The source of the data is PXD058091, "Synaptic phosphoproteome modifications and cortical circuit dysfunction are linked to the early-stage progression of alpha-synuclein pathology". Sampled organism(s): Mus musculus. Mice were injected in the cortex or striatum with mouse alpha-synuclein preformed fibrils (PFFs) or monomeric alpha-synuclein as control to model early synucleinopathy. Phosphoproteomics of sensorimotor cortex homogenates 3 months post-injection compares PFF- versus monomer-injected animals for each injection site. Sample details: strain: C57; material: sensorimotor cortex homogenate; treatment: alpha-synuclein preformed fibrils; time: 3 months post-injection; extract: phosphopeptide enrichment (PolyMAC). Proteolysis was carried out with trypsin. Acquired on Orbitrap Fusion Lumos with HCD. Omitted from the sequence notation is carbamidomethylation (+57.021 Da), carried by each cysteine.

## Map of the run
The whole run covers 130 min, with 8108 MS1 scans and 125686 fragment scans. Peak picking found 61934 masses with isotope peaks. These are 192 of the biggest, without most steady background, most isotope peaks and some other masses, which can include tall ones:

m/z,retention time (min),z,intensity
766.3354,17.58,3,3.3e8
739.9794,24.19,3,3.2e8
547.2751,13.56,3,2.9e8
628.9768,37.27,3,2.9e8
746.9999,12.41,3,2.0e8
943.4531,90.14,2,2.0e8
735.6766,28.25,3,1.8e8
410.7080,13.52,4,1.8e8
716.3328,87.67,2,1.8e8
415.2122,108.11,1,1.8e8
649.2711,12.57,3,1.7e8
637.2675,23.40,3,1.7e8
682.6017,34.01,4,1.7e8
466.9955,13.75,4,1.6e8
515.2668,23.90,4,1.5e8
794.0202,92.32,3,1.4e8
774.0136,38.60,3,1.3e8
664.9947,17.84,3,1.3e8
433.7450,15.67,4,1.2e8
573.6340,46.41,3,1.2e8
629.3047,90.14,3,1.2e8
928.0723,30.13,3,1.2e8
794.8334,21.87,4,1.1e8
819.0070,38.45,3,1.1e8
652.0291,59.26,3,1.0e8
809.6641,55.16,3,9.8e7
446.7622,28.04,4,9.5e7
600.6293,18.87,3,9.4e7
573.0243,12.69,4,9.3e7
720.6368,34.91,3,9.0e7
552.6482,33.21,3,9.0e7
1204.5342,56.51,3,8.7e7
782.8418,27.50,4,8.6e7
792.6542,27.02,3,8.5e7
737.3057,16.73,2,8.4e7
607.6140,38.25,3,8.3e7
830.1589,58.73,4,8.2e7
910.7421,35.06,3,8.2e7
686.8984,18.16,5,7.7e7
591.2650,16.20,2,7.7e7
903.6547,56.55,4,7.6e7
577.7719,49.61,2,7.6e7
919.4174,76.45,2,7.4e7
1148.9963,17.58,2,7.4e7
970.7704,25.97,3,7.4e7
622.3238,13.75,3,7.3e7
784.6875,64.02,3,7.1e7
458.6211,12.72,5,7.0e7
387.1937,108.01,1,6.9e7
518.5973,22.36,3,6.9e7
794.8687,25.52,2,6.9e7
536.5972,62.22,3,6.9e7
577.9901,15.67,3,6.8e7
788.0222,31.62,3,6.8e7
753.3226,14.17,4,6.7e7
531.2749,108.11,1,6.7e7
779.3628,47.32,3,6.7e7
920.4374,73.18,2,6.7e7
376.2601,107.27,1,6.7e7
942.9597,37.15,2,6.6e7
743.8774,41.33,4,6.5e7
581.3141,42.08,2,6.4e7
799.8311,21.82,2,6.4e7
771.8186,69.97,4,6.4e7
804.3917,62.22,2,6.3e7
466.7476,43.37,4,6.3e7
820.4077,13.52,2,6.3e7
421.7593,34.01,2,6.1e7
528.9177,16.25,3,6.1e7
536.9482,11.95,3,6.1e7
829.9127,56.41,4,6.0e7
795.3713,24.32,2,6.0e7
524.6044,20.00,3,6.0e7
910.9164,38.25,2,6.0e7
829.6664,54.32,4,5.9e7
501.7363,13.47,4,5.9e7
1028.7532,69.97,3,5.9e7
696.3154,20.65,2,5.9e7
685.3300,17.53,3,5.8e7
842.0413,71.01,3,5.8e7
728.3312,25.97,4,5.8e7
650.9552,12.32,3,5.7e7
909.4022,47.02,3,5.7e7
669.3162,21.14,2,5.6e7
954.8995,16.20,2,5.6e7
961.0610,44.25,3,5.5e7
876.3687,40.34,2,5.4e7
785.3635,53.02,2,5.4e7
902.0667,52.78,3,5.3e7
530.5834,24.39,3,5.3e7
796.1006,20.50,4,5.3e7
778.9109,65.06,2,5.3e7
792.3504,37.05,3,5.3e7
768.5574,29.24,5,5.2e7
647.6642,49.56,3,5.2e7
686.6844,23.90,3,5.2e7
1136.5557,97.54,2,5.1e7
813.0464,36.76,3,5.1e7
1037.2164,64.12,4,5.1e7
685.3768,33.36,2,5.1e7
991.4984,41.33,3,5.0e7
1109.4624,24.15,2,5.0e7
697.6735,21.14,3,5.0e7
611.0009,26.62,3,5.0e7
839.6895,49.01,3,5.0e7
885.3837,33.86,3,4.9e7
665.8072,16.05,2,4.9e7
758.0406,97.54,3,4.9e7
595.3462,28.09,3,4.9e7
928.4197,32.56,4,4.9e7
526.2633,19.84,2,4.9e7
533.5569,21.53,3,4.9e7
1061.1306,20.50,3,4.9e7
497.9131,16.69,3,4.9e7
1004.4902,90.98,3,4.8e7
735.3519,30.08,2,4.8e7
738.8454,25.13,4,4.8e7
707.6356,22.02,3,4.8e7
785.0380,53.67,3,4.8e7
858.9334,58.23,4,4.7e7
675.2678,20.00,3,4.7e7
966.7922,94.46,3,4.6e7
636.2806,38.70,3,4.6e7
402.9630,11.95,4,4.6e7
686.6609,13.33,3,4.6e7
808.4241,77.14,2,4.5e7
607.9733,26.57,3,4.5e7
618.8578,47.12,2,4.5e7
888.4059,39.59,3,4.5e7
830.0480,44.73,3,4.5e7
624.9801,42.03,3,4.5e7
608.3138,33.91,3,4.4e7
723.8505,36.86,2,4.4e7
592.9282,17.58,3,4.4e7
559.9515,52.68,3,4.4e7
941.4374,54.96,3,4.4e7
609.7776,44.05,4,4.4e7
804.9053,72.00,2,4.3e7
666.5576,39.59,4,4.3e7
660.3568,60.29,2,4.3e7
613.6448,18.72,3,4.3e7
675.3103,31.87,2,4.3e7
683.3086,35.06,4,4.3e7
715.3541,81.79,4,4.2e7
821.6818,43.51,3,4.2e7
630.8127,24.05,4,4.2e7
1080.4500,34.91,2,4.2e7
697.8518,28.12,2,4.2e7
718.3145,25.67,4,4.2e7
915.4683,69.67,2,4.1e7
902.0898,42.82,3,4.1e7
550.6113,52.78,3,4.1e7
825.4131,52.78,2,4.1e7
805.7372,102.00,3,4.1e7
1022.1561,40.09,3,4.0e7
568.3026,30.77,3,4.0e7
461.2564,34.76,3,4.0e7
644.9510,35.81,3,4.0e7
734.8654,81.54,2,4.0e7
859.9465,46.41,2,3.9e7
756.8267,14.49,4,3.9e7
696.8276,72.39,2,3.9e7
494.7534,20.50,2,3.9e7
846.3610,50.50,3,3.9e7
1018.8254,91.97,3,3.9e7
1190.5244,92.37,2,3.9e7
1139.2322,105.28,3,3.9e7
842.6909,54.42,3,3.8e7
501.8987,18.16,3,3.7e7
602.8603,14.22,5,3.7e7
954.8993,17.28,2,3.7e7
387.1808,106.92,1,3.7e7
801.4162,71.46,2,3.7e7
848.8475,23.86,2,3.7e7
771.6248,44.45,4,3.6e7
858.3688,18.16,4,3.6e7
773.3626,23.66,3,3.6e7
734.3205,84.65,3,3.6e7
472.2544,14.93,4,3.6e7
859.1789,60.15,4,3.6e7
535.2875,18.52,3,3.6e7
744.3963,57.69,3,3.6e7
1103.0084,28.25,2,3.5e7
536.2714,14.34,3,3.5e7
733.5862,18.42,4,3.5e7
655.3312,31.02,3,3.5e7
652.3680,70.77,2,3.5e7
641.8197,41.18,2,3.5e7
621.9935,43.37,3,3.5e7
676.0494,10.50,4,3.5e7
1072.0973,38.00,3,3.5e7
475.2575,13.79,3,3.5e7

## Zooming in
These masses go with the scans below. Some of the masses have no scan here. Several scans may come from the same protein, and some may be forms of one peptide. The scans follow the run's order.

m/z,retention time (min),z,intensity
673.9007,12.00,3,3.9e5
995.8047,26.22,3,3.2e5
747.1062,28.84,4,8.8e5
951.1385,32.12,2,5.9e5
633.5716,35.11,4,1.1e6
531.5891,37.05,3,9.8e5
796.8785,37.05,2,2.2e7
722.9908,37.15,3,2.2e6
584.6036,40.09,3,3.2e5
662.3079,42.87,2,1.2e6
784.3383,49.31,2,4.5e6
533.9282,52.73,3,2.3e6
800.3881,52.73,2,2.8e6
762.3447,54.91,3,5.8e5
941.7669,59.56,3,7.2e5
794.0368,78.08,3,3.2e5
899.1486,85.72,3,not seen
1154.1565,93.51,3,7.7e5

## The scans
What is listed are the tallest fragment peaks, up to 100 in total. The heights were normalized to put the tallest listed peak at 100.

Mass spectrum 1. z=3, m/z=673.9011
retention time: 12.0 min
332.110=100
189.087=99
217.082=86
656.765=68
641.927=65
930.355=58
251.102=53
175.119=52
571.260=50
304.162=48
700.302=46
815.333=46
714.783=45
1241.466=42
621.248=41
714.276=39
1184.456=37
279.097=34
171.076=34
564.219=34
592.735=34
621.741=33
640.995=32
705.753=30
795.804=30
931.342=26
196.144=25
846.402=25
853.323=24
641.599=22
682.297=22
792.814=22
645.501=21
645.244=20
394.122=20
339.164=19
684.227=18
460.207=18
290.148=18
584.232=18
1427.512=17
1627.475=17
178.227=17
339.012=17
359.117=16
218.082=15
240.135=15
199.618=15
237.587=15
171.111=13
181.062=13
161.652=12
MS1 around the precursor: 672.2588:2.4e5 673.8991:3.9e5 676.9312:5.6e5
Rank 1: SEDYDAGGS(+79.97)QDDEGSHDR (prob. 99%)
Labelled peaks: 175.119: y1+, 189.087: a2+, 217.082: b2+, 251.102: int(DY-CO), 279.097: int(DY), 290.148: y2+, 332.110: b3+, 359.117: int(QDD), 394.122: int(DYD), 564.219: y10-H3PO4++, 571.260: y5+, 592.735: y11-H3PO4++, 621.248: y12-H3PO4++, 656.765: y13-H3PO4++, 682.297: y6-H2O+, 700.302: y6+, 705.753: y13++, 714.276: y14-H3PO4++, 714.783: y14-H3PO4++ M+1, 795.804: y15-H3PO4++, 815.333: y7+, 853.323: y16-H3PO4++, 930.355: y8+, 1184.456: y11-H3PO4+, 1241.466: y12-H3PO4+

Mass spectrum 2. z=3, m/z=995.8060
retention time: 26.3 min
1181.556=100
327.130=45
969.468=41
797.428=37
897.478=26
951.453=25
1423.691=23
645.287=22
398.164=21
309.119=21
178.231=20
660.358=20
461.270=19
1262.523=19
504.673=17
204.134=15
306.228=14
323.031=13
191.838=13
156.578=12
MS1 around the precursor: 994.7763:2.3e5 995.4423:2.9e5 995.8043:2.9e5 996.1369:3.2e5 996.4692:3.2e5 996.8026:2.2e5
Rank 1: QS(+79.97)QAQSKPTTPEKAELPN(+0.98)GDHAQSGLGK (prob. 90%)
Labelled peaks: 204.134: y2+, 461.270: y5+, 660.358: y7+, 797.428: y8+, 951.453: b17++, 969.468: y10+, 1181.556: y12+, 1423.691: y14+

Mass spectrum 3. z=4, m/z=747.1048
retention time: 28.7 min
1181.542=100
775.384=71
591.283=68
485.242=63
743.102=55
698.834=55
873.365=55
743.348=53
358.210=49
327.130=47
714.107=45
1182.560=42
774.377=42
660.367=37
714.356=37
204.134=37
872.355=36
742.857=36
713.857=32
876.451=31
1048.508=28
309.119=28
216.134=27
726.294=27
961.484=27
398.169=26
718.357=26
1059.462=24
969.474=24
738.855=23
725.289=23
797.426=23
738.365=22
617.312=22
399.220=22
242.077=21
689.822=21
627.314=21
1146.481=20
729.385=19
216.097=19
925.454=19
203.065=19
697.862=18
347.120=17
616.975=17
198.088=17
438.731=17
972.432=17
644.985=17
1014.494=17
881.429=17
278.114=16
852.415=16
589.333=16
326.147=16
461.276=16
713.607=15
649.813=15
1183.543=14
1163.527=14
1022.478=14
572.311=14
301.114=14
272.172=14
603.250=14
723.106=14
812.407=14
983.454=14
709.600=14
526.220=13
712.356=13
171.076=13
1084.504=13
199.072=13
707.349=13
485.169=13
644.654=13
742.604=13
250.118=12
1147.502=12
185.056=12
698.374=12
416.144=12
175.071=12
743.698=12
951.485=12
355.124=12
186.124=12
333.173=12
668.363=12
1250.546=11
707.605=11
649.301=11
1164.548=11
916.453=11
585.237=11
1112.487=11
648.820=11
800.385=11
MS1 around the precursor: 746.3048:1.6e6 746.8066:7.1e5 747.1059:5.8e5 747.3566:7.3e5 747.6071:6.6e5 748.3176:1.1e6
Same neutral mass as scan 2, in a different charge state, but 2 min later. A modification may sit on another residue here, which would move the fragments between the two sites. Shared peaks include scan 2's y2+, y5+, y7+, y8+, y10+ and y12+.
Rank 1: QSQAQSKPT(+79.97)TPEKAELPN(+0.98)GDHAQSGLGK (prob. 90%)
Labelled peaks: 186.124: y2-H2O+, 198.088: b2-H2O+, 199.072: b2-NH3+, 204.134: y2+, 216.097: b2+, 326.147: b3-H2O+, 327.130: b3-NH3+, 398.169: b4-NH3+, 399.220: y8++, 461.276: y5+, 485.242: y10++, 526.220: b5-NH3+, 572.311: y6-NH3+, 589.333: y6+, 591.283: y12++, 616.975: y18+++, 617.312: y18+++ M+1, 660.367: y7+, 668.363: int(PEKAEL), 712.356: y14++, 738.855: y15-H2O++, 742.604: p-H2O++++, 742.857: p-NH3++++, 743.102: p-NH3++++ M+1, 743.348: y21+++, 797.426: y8+, 881.429: y25+++, 916.453: y18-NH3++, 969.474: y10+, 1084.504: y11+, 1163.527: b21++, 1164.548: y12-NH3+, 1181.542: y12+

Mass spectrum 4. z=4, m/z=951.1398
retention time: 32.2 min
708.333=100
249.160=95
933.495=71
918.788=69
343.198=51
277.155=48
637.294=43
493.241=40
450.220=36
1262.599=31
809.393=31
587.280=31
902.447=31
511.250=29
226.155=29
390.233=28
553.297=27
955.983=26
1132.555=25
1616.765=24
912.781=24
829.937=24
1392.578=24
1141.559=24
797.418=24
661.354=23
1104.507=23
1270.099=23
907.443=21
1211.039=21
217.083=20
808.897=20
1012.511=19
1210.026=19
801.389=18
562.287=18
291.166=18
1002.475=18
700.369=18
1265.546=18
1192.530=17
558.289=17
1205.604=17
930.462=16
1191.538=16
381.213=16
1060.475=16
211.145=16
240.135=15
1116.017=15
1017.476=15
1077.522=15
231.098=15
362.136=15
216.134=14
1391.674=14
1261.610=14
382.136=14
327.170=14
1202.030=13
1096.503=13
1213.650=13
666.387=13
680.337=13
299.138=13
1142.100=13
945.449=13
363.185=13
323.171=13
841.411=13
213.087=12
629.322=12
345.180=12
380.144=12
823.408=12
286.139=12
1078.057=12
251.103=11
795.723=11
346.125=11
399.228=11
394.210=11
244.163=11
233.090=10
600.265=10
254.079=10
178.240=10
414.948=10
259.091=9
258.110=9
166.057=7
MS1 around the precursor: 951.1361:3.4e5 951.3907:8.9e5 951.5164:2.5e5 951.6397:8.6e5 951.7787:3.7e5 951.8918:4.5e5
Rank 1: IYYS(+79.97)EETSSDQGNEDEEEPKEASSSTELHSSEK (prob. 25%); IYYSEETS(+79.97)SDQGNEDEEEPKEASSSTELHSSEK (prob. 20%); IYYSEETSS(+79.97)DQGNEDEEEPKEASSSTELHSSEK (prob. 15%); IYY(+79.97)SEETSSDQGNEDEEEPKEASSSTELHSSEK (prob. 15%)
Labelled peaks (best match): 249.160: a2+, 277.155: b2+, 345.180: y3-H2O+, 363.185: y3+, 450.220: y4+, 587.280: y5+, 700.369: y6+, 808.897: y15++, 809.393: y15++ M+1, 930.462: y8+, 1002.475: y18++, 1017.476: y9+, 1104.507: y10+, 1191.538: y11+, 1210.026: y22++, 1262.599: y12+, 1265.546: y23-NH3++, 1616.765: y15+

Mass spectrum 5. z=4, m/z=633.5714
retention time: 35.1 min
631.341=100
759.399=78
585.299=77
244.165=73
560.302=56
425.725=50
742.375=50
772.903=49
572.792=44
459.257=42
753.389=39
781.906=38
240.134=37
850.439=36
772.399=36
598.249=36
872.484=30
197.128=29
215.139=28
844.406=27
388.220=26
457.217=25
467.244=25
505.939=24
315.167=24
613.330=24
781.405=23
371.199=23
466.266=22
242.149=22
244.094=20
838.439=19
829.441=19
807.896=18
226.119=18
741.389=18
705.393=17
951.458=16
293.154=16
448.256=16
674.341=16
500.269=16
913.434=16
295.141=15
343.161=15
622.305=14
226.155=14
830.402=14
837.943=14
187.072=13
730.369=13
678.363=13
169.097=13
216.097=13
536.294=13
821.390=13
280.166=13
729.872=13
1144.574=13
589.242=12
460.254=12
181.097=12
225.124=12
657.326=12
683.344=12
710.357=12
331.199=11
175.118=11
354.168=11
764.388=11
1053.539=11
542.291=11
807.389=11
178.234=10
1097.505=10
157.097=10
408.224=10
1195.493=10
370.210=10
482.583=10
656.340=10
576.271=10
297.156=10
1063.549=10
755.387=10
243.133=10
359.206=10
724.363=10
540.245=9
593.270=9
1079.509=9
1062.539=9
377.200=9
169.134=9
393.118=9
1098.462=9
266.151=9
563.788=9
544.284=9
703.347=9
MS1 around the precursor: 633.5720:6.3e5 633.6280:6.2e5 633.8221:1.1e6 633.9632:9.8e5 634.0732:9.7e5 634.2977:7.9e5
Rank 1: ELEKPMQSKPQS(+79.97)PVIQATAGSPK (prob. 50%); ELEKPMQS(+79.97)KPQSPVIQATAGSPK (prob. 45%)
Labelled peaks (best match): 157.097: y3-H2O++, 215.139: a2+, 216.097: int(AGS), 225.124: b2-H2O+, 226.155: y2-H2O+, 243.133: b2+, 244.165: y2+, 331.199: y3+, 354.168: b3-H2O+, 370.210: y4-H2O+, 371.199: y4-NH3+, 388.220: y4+, 393.118: int(PQS(+79.97)), 459.257: y5+, 500.269: b4+, 542.291: y6-H2O+, 560.302: y6+, 589.242: int(PQS(+79.97)PV), 613.330: y7-H2O+, 631.341: y7+, 683.344: b12-H3PO4++, 710.357: b6-H2O+, 741.389: y8-H2O+, 742.375: y8-NH3+, 759.399: y8+, 781.405: b14-H3PO4++, 781.906: b14-H3PO4++ M+1, 821.390: b14-H2O++, 830.402: b14++, 837.943: b15-H3PO4++, 838.439: y16++, 872.484: y9+, 1053.539: b9-H2O+, 1144.574: b21++

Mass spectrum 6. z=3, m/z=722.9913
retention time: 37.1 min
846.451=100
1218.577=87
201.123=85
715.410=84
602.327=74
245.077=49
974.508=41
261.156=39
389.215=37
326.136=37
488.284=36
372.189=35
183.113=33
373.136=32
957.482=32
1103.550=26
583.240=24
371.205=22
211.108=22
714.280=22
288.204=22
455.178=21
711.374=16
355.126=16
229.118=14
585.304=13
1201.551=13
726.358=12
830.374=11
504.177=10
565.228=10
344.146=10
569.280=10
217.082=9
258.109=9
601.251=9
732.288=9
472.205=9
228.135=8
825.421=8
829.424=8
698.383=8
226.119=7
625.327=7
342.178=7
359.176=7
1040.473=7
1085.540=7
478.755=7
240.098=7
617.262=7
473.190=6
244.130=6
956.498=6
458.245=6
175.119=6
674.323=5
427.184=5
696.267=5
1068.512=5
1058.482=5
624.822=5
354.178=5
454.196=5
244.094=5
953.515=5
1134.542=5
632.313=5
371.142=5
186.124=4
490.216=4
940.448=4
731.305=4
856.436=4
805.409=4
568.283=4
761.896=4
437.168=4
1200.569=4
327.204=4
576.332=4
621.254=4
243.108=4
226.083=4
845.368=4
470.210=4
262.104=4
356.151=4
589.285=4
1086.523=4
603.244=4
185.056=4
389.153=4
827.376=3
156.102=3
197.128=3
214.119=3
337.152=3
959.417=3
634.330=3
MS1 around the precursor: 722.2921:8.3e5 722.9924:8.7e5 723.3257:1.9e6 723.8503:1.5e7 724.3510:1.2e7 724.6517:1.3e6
Rank 1: S(+79.97)SSDTSTPEELKVHEGDLR (prob. 40%); SSSDT(+79.97)STPEELKVHEGDLR (prob. 15%); SS(+79.97)SDTSTPEELKVHEGDLR (prob. 15%); SSS(+79.97)DTSTPEELKVHEGDLR (prob. 10%)
Labelled peaks (best match): 175.119: y1+, 244.094: b3-H3PO4+, 288.204: y2+, 589.285: y5+, 711.374: y12++, 726.358: y6+, 761.896: y13++, 805.409: y14++, 825.421: y7+, 845.368: b15-H2O++, 953.515: y8+
Probably mixed in: EVDEQMLNVQNK (2+), giving 229.118: b2+, 261.156: y2+, 344.146: b3+, 389.215: y3+, 473.190: b4+, 488.284: y4+, 602.327: y5+, 715.410: y6+, 732.288: b6+, 846.451: y7+, 959.417: b8+, 974.508: y8+, 1058.482: b9+, 1103.550: y9+, 1218.577: y10+

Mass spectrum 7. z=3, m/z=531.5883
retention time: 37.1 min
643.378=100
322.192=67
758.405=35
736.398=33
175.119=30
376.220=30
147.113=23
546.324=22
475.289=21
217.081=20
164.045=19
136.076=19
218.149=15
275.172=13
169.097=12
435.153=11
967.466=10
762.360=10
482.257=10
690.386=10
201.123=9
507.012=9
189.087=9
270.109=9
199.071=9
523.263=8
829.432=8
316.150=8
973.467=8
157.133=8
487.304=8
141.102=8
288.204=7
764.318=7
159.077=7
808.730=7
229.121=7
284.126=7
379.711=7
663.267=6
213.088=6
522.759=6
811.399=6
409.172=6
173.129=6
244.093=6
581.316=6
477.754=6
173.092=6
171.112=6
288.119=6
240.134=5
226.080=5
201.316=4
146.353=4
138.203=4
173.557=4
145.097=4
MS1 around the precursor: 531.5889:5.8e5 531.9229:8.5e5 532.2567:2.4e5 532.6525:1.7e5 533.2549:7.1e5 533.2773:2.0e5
Rank 1: MSESLDTADPAVTGAK (prob. 99%)
Labelled peaks: 141.102: int(PA-CO), 145.097: int(TA-CO), 147.113: y1+, 159.077: int(TG), 169.097: int(PA), 171.112: int(AV), 173.092: int(TA), 189.087: int(SE-CO), 199.071: int(SE-H2O), 201.123: y2-NH3+, 213.088: int(DP), 217.081: int(SE), 218.149: y2+, 229.121: int(LD), 270.109: int(DTA-H2O), 275.172: y3+, 284.126: int(ADP), 288.119: int(DTA), 316.150: int(SLD), 322.192: y7++, 376.220: y4+, 379.711: y8++, 435.153: b4+, 475.289: y5+, 523.263: y11++, 546.324: y6+, 643.378: y7+, 663.267: b6+, 758.405: y8+, 764.318: b7+, 829.432: y9+

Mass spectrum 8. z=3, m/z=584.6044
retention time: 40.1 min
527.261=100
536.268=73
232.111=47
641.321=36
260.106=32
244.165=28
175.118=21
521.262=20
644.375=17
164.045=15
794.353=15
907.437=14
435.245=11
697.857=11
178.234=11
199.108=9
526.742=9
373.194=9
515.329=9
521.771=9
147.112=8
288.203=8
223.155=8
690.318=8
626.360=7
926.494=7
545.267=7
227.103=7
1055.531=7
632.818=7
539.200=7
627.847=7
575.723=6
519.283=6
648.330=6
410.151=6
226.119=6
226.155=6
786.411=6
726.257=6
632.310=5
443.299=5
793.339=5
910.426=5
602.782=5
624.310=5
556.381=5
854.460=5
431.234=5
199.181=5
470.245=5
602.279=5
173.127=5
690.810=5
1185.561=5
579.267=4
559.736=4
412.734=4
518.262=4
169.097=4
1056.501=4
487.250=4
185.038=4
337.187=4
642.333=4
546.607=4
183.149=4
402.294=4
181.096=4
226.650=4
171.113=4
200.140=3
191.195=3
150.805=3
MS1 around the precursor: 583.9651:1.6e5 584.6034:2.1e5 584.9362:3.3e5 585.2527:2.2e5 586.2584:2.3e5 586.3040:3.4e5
Rank 1: CVLPEEDS(+79.97)GELAKPK (prob. 99%)
Labelled peaks: 147.112: y1+, 226.155: y2-H2O+, 232.111: a2+, 244.165: y2+, 260.106: b2+, 373.194: b3+, 443.299: y4+, 470.245: b4+, 556.381: y5+, 641.321: y12-H3PO4++, 690.318: y12++, 697.857: y13-H3PO4++, 794.353: b14-H2O++, 926.494: y9-H3PO4+, 1055.531: y10-H3PO4+

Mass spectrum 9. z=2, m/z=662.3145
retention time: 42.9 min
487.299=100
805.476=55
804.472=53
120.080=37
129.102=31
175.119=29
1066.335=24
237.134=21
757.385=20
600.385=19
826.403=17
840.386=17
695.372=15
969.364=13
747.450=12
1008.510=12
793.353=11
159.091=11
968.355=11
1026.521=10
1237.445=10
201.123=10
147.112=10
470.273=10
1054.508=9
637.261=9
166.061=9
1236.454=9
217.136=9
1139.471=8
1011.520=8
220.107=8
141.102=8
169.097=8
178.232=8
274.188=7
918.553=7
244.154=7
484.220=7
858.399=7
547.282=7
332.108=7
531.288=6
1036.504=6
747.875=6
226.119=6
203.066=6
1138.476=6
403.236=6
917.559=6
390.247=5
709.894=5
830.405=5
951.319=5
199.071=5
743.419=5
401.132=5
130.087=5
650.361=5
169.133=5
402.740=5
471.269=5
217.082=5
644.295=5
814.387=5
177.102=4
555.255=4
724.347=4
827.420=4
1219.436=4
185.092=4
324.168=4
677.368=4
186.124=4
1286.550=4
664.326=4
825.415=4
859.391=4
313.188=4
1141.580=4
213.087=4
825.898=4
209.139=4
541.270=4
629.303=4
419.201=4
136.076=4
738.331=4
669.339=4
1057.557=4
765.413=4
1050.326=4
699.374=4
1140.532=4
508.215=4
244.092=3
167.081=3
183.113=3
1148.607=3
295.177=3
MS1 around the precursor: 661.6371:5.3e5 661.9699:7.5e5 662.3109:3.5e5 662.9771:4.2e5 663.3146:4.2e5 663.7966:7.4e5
Rank 1: unassigned

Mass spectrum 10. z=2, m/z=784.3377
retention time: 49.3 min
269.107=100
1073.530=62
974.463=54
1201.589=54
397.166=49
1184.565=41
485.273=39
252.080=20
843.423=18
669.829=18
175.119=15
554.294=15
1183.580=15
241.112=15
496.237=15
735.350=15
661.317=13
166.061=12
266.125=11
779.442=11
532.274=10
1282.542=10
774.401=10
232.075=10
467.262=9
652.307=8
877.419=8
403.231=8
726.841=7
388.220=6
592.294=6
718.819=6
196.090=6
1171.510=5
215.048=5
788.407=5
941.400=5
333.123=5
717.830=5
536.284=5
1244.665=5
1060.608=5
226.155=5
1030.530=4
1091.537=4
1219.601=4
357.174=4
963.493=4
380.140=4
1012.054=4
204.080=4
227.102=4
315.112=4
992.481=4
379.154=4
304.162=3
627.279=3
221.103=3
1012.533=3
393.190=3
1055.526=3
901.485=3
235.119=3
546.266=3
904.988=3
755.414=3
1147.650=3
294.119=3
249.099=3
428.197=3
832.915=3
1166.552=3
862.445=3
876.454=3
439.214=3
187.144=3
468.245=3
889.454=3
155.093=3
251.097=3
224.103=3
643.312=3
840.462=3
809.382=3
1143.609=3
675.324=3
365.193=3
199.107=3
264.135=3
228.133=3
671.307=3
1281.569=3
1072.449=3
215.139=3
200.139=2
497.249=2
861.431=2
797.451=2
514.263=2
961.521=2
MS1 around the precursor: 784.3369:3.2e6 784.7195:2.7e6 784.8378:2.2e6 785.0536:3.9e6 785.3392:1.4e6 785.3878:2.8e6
Rank 1: MHQVMS(+79.97)IEEVER (prob. 99%)
Labelled peaks: 175.119: y1+, 200.139: int(QV-CO), 228.133: int(QV), 241.112: a2+, 251.097: b2-H2O+, 266.125: int(HQ), 269.107: b2+, 304.162: y2+, 365.193: int(HQV), 379.154: b3-H2O+, 380.140: b3-NH3+, 397.166: b3+, 403.231: y3+, 496.237: b4+, 514.263: y4-H2O+, 532.274: y4+, 627.279: b5+, 643.312: y5-H2O+, 661.317: y5+, 669.829: y11-H3PO4++, 718.819: y11++, 735.350: p-H3PO4++, 774.401: y6+, 809.382: b7-H3PO4+, 843.423: y7-H3PO4+, 941.400: y7+, 974.463: y8-H3PO4+, 1072.449: y8+, 1073.530: y9-H3PO4+, 1171.510: y9+, 1201.589: y10-H3PO4+, 1281.569: y10-H2O+, 1282.542: y10-NH3+

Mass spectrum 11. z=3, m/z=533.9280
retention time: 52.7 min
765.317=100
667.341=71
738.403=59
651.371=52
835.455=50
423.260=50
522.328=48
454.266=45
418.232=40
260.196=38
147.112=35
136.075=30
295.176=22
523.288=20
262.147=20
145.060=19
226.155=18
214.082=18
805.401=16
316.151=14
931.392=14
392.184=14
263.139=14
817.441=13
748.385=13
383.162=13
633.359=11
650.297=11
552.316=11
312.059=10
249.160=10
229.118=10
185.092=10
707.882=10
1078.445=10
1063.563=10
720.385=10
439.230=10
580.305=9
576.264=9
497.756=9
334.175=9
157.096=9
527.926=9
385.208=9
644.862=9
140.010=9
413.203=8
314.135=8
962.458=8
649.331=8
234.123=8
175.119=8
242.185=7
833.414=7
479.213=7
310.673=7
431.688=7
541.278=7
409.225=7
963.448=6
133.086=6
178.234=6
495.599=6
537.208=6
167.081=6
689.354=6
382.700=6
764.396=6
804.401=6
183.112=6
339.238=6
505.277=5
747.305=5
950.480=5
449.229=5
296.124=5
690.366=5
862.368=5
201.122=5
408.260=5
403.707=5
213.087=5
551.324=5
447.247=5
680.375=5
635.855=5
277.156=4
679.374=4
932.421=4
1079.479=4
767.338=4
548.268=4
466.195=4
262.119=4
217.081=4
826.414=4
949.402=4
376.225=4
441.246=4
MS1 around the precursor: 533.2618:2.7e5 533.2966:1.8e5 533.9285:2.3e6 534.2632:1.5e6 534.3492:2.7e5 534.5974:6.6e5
Rank 1: SGS(+79.97)PKLDPSEVYLK (prob. 98%)
Labelled peaks: 136.075: Y immonium, 145.060: b2+, 147.112: y1+, 157.096: int(PS-CO), 167.081: int(PS-H2O), 185.092: int(PS), 201.122: int(LD-CO), 213.087: int(DP), 214.082: b3-H3PO4+, 217.081: int(SE), 226.155: int(PK), 229.118: int(LD), 242.185: y2-H2O+, 249.160: int(YL-CO), 260.196: y2+, 263.139: int(VY), 277.156: int(YL), 296.124: int(PSE-H2O), 312.059: b3+, 314.135: int(PSE), 316.151: int(SEV), 334.175: b7-H3PO4++, 339.238: int(PKL), 376.225: int(VYL), 382.700: b8-H3PO4++, 383.162: b7++, 392.184: int(EVY), 409.225: y7-H2O++, 413.203: int(LDPS), 418.232: y7++, 423.260: y3+, 431.688: b8++, 439.230: b5-H3PO4+, 454.266: int(PKLD), 466.195: b9-H2O++, 479.213: int(SEVY), 522.328: y4+, 527.926: p-H2O+++, 537.208: b5+, 552.316: b6-H3PO4+, 576.264: int(PSEVY), 633.359: y5-H2O+, 635.855: y11-H2O++, 644.862: y11++, 650.297: b6+, 651.371: y5+, 667.341: b7-H3PO4+, 679.374: y12-H3PO4++, 689.354: int(PSEVYL), 707.882: y13-H3PO4++, 720.385: y6-H2O+, 738.403: y6+, 747.305: b7-H2O+, 764.396: b8-H3PO4+, 765.317: b7+, 817.441: y7-H2O+, 835.455: y7+, 862.368: b8+, 931.392: b9-H2O+, 949.402: b9+, 950.480: y8+, 1063.563: y9+, 1078.445: b10+

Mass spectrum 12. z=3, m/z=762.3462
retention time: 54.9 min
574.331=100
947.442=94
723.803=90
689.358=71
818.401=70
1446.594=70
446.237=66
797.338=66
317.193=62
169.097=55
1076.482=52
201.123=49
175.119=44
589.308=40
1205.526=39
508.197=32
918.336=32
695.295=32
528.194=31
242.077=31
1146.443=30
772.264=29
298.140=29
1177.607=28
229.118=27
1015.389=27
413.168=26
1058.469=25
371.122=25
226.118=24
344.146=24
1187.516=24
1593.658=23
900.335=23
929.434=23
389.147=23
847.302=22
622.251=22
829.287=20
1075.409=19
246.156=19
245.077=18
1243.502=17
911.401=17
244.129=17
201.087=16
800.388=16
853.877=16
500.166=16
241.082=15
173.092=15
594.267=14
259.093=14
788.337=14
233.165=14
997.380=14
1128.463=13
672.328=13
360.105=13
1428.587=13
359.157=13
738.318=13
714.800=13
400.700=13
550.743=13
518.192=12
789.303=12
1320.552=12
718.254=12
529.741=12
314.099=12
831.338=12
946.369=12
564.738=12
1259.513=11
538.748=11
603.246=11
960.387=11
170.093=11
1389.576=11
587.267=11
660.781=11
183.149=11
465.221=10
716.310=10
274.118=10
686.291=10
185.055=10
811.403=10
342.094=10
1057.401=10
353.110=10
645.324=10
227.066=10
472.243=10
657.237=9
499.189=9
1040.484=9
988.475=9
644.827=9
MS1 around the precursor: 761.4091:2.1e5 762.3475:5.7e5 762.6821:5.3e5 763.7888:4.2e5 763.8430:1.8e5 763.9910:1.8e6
Rank 1: (-17.03)-QS(+79.97)LSSADNLEPDVQGHQVAAR (prob. 60%); (-17.03)-QSLS(+79.97)SADNLEPDVQGHQVAAR (prob. 15%); (-17.03)-QSLSS(+79.97)ADNLEPDVQGHQVAAR (prob. 10%)
Labelled peaks (best match): 175.119: y1+, 246.156: y2+, 317.193: y3+, 589.308: y11++, 644.827: y12-H2O++, 645.324: y12-H2O++ M+1, 1177.607: y11+

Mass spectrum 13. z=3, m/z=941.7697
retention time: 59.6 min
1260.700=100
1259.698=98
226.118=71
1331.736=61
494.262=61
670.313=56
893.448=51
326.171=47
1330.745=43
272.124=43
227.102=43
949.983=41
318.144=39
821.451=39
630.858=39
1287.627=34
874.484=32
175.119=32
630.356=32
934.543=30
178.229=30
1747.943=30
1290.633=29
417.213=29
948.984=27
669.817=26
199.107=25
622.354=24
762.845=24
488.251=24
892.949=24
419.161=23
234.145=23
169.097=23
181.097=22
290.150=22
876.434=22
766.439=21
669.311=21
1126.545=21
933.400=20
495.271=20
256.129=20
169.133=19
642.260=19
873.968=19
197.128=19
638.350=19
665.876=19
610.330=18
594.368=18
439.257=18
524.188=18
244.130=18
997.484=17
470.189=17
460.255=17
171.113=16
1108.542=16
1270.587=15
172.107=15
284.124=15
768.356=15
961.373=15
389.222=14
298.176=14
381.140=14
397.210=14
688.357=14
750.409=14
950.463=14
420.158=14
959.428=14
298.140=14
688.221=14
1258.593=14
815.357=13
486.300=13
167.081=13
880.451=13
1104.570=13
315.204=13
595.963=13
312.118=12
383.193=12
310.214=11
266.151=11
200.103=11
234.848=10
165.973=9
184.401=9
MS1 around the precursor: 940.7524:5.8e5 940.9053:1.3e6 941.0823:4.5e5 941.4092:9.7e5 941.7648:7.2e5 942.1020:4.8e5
Rank 1: GDVM(+15.99)STACGT(+79.97)PGYVAPEVLAQKPYSK isolated at M+1 (prob. 75%); GDVM(+15.99)ST(+79.97)ACGTPGYVAPEVLAQKPYSK isolated at M+1 (prob. 10%); GDVM(+15.99)S(+79.97)TACGTPGYVAPEVLAQKPYSK isolated at M+1 (prob. 10%)
Labelled peaks (best match): 199.107: y3++, 234.145: y2+, 244.130: a3+, 272.124: b3+, 298.140: int(APE), 318.144: int(PGY), 326.171: int(PEV), 389.222: int(KPY), 397.210: y3+, 417.213: int(PGYV), 419.161: b4+, 420.158: int(STAC), 439.257: int(PEVL), 488.251: int(PGYVA), 494.262: y4+, 622.354: y5+, 630.356: y11++, 630.858: y11++ M+1, 638.350: int(PEVLAQ), 665.876: y12++, 750.409: y6+, 821.451: y7+, 873.968: y16++, 934.543: y8+, 1108.542: y20++, 1259.698: y11+, 1260.700: y11+ M+1, 1330.745: y12+

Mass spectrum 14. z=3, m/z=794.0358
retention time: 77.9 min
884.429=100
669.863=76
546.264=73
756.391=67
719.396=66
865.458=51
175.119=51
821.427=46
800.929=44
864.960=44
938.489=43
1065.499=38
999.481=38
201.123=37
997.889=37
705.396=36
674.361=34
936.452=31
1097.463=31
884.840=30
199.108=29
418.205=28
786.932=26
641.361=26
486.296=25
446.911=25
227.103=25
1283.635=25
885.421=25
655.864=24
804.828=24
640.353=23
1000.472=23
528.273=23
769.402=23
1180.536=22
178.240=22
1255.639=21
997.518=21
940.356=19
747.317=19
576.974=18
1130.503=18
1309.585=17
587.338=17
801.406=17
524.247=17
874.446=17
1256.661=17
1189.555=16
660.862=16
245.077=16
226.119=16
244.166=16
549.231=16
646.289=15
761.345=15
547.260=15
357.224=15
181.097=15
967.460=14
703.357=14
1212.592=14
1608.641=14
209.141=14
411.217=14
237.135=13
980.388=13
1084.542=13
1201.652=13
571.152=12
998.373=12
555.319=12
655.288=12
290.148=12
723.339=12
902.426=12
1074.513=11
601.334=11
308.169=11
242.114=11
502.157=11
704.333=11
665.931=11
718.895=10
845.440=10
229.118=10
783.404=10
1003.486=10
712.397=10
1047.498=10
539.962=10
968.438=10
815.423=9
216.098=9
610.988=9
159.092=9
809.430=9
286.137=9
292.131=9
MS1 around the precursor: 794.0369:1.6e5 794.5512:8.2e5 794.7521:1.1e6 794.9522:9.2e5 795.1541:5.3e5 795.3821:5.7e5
Rank 1: RLSPWEDLSQAPTMDS(+79.97)PLEK (prob. 98%)
Labelled peaks: 159.092: W immonium, 357.224: b3+, 486.296: y4+, 549.231: y9++, 555.319: y5-H3PO4+, 640.353: b5+, 769.402: b6+, 884.429: b7+, 902.426: y8-H3PO4+, 997.518: b8+, 999.481: y9-H3PO4+, 1084.542: b9+, 1097.463: y9+, 1212.592: b10+, 1255.639: a11+, 1283.635: b11+

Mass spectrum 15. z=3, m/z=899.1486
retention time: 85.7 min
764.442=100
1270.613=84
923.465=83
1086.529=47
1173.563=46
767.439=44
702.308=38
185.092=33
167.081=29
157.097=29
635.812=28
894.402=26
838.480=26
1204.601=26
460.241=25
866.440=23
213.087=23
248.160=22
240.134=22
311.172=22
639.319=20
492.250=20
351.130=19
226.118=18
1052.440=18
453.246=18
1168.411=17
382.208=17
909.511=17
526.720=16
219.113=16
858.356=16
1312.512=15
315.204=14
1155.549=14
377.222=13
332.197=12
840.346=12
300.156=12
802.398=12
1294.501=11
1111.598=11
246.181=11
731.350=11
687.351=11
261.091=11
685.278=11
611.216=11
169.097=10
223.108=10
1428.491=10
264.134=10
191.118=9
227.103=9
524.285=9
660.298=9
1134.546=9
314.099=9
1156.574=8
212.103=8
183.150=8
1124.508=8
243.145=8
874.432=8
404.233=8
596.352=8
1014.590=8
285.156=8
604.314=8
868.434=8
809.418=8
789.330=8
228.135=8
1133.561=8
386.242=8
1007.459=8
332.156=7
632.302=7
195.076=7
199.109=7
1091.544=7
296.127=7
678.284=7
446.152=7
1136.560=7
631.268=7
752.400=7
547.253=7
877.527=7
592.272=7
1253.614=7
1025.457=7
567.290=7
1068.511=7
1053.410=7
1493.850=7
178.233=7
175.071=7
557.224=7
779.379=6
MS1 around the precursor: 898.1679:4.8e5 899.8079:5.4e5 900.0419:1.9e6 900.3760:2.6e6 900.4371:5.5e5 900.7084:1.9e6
Rank 1: unassigned

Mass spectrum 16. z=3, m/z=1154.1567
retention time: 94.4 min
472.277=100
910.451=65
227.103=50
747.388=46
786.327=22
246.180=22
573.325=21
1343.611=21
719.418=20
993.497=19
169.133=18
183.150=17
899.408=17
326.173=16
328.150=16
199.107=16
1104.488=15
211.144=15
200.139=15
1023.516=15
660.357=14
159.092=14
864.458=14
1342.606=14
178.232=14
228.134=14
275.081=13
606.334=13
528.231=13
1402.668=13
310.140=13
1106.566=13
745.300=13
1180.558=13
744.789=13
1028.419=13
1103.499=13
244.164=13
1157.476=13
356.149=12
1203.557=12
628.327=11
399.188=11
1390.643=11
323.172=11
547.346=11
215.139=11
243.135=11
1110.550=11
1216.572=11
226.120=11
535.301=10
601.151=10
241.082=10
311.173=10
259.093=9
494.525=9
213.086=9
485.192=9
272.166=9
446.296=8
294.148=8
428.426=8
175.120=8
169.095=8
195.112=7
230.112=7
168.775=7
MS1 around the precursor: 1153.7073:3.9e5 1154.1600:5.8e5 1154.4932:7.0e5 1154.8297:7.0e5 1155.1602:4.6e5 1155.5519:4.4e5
Rank 1: IGFPETAEEELEEIAS(+79.97)ENS(+79.97)DSIYSSTPEVK (prob. 65%); IGFPETAEEELEEIASENS(+79.97)DS(+79.97)IYSSTPEVK (prob. 15%); IGFPETAEEELEEIAS(+79.97)ENSDS(+79.97)IYSSTPEVK (prob. 10%)
Labelled peaks (best match): 246.180: y2+, 310.140: int(PET-H2O), 326.173: int(PEV), 328.150: int(PET), 399.188: int(PETA), 472.277: y4+, 528.231: int(PETAE), 573.325: y5+, 660.357: y6+, 747.388: y7+, 910.451: y8+, 1103.499: b10+, 1216.572: b11+

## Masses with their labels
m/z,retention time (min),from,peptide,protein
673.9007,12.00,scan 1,SEDYDAGGS(+79.97)QDDEGSHDR,Btbd8
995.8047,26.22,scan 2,QS(+79.97)QAQSKPTTPEKAELPN(+0.98)GDHAQSGLGK,Arfgef2
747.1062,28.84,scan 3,QSQAQSKPT(+79.97)TPEKAELPN(+0.98)GDHAQSGLGK,Arfgef2
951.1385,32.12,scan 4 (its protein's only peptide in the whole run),IYYS(+79.97)EETSSDQGNEDEEEPKEASSSTELHSSEK (only a guess),"Plcg1, if the peptide is right (rests on one peptide)"
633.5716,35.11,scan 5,ELEKPMQSKPQS(+79.97)PVIQATAGSPK (site uncertain),Arfgef2
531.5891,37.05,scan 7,MSESLDTADPAVTGAK,Rab3a
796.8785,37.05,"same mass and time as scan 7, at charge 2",MSESLDTADPAVTGAK,Rab3a
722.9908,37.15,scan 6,S(+79.97)SSDTSTPEELKVHEGDLR (site uncertain),Btbd8
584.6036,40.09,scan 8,CVLPEEDS(+79.97)GELAKPK,Strap
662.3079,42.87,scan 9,unknown,-
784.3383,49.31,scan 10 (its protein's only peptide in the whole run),MHQVMS(+79.97)IEEVER,Chmp6 (rests on one peptide)
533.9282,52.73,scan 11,SGS(+79.97)PKLDPSEVYLK,Magi3
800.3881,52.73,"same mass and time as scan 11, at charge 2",SGS(+79.97)PKLDPSEVYLK,Magi3
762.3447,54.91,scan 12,(-17.03)-QS(+79.97)LSSADNLEPDVQGHQVAAR (site uncertain),Arfgef2
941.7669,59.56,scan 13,GDVM(+15.99)STACGT(+79.97)PGYVAPEVLAQKPYSK isolated at M+1 (site uncertain),Camk1d
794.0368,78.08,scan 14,RLSPWEDLSQAPTMDS(+79.97)PLEK,Plppr2
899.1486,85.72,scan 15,unknown,-
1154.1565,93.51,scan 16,IGFPETAEEELEEIAS(+79.97)ENS(+79.97)DSIYSSTPEVK (site uncertain),Strap

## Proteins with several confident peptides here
- Scans 1 and 6: 2 peptides of BTB/POZ domain-containing protein 8 (Btbd8, D3YUB6). These scans cover residues 1226-1243 and 1260-1278 of its 1751 residues.
- Scans 2, 3, 5 and 12: 3 peptides of Brefeldin A-inhibited guanine nucleotide-exchange protein 2 (Arfgef2, A2A5R2). These scans cover residues 207-229, 235-262 and 352-372 of its 1792 residues.
- Scans 8 and 16: 2 peptides of Serine-threonine kinase receptor-associated protein (Strap, Q9Z1Z2). These scans cover residues 305-349 of its 350 residues.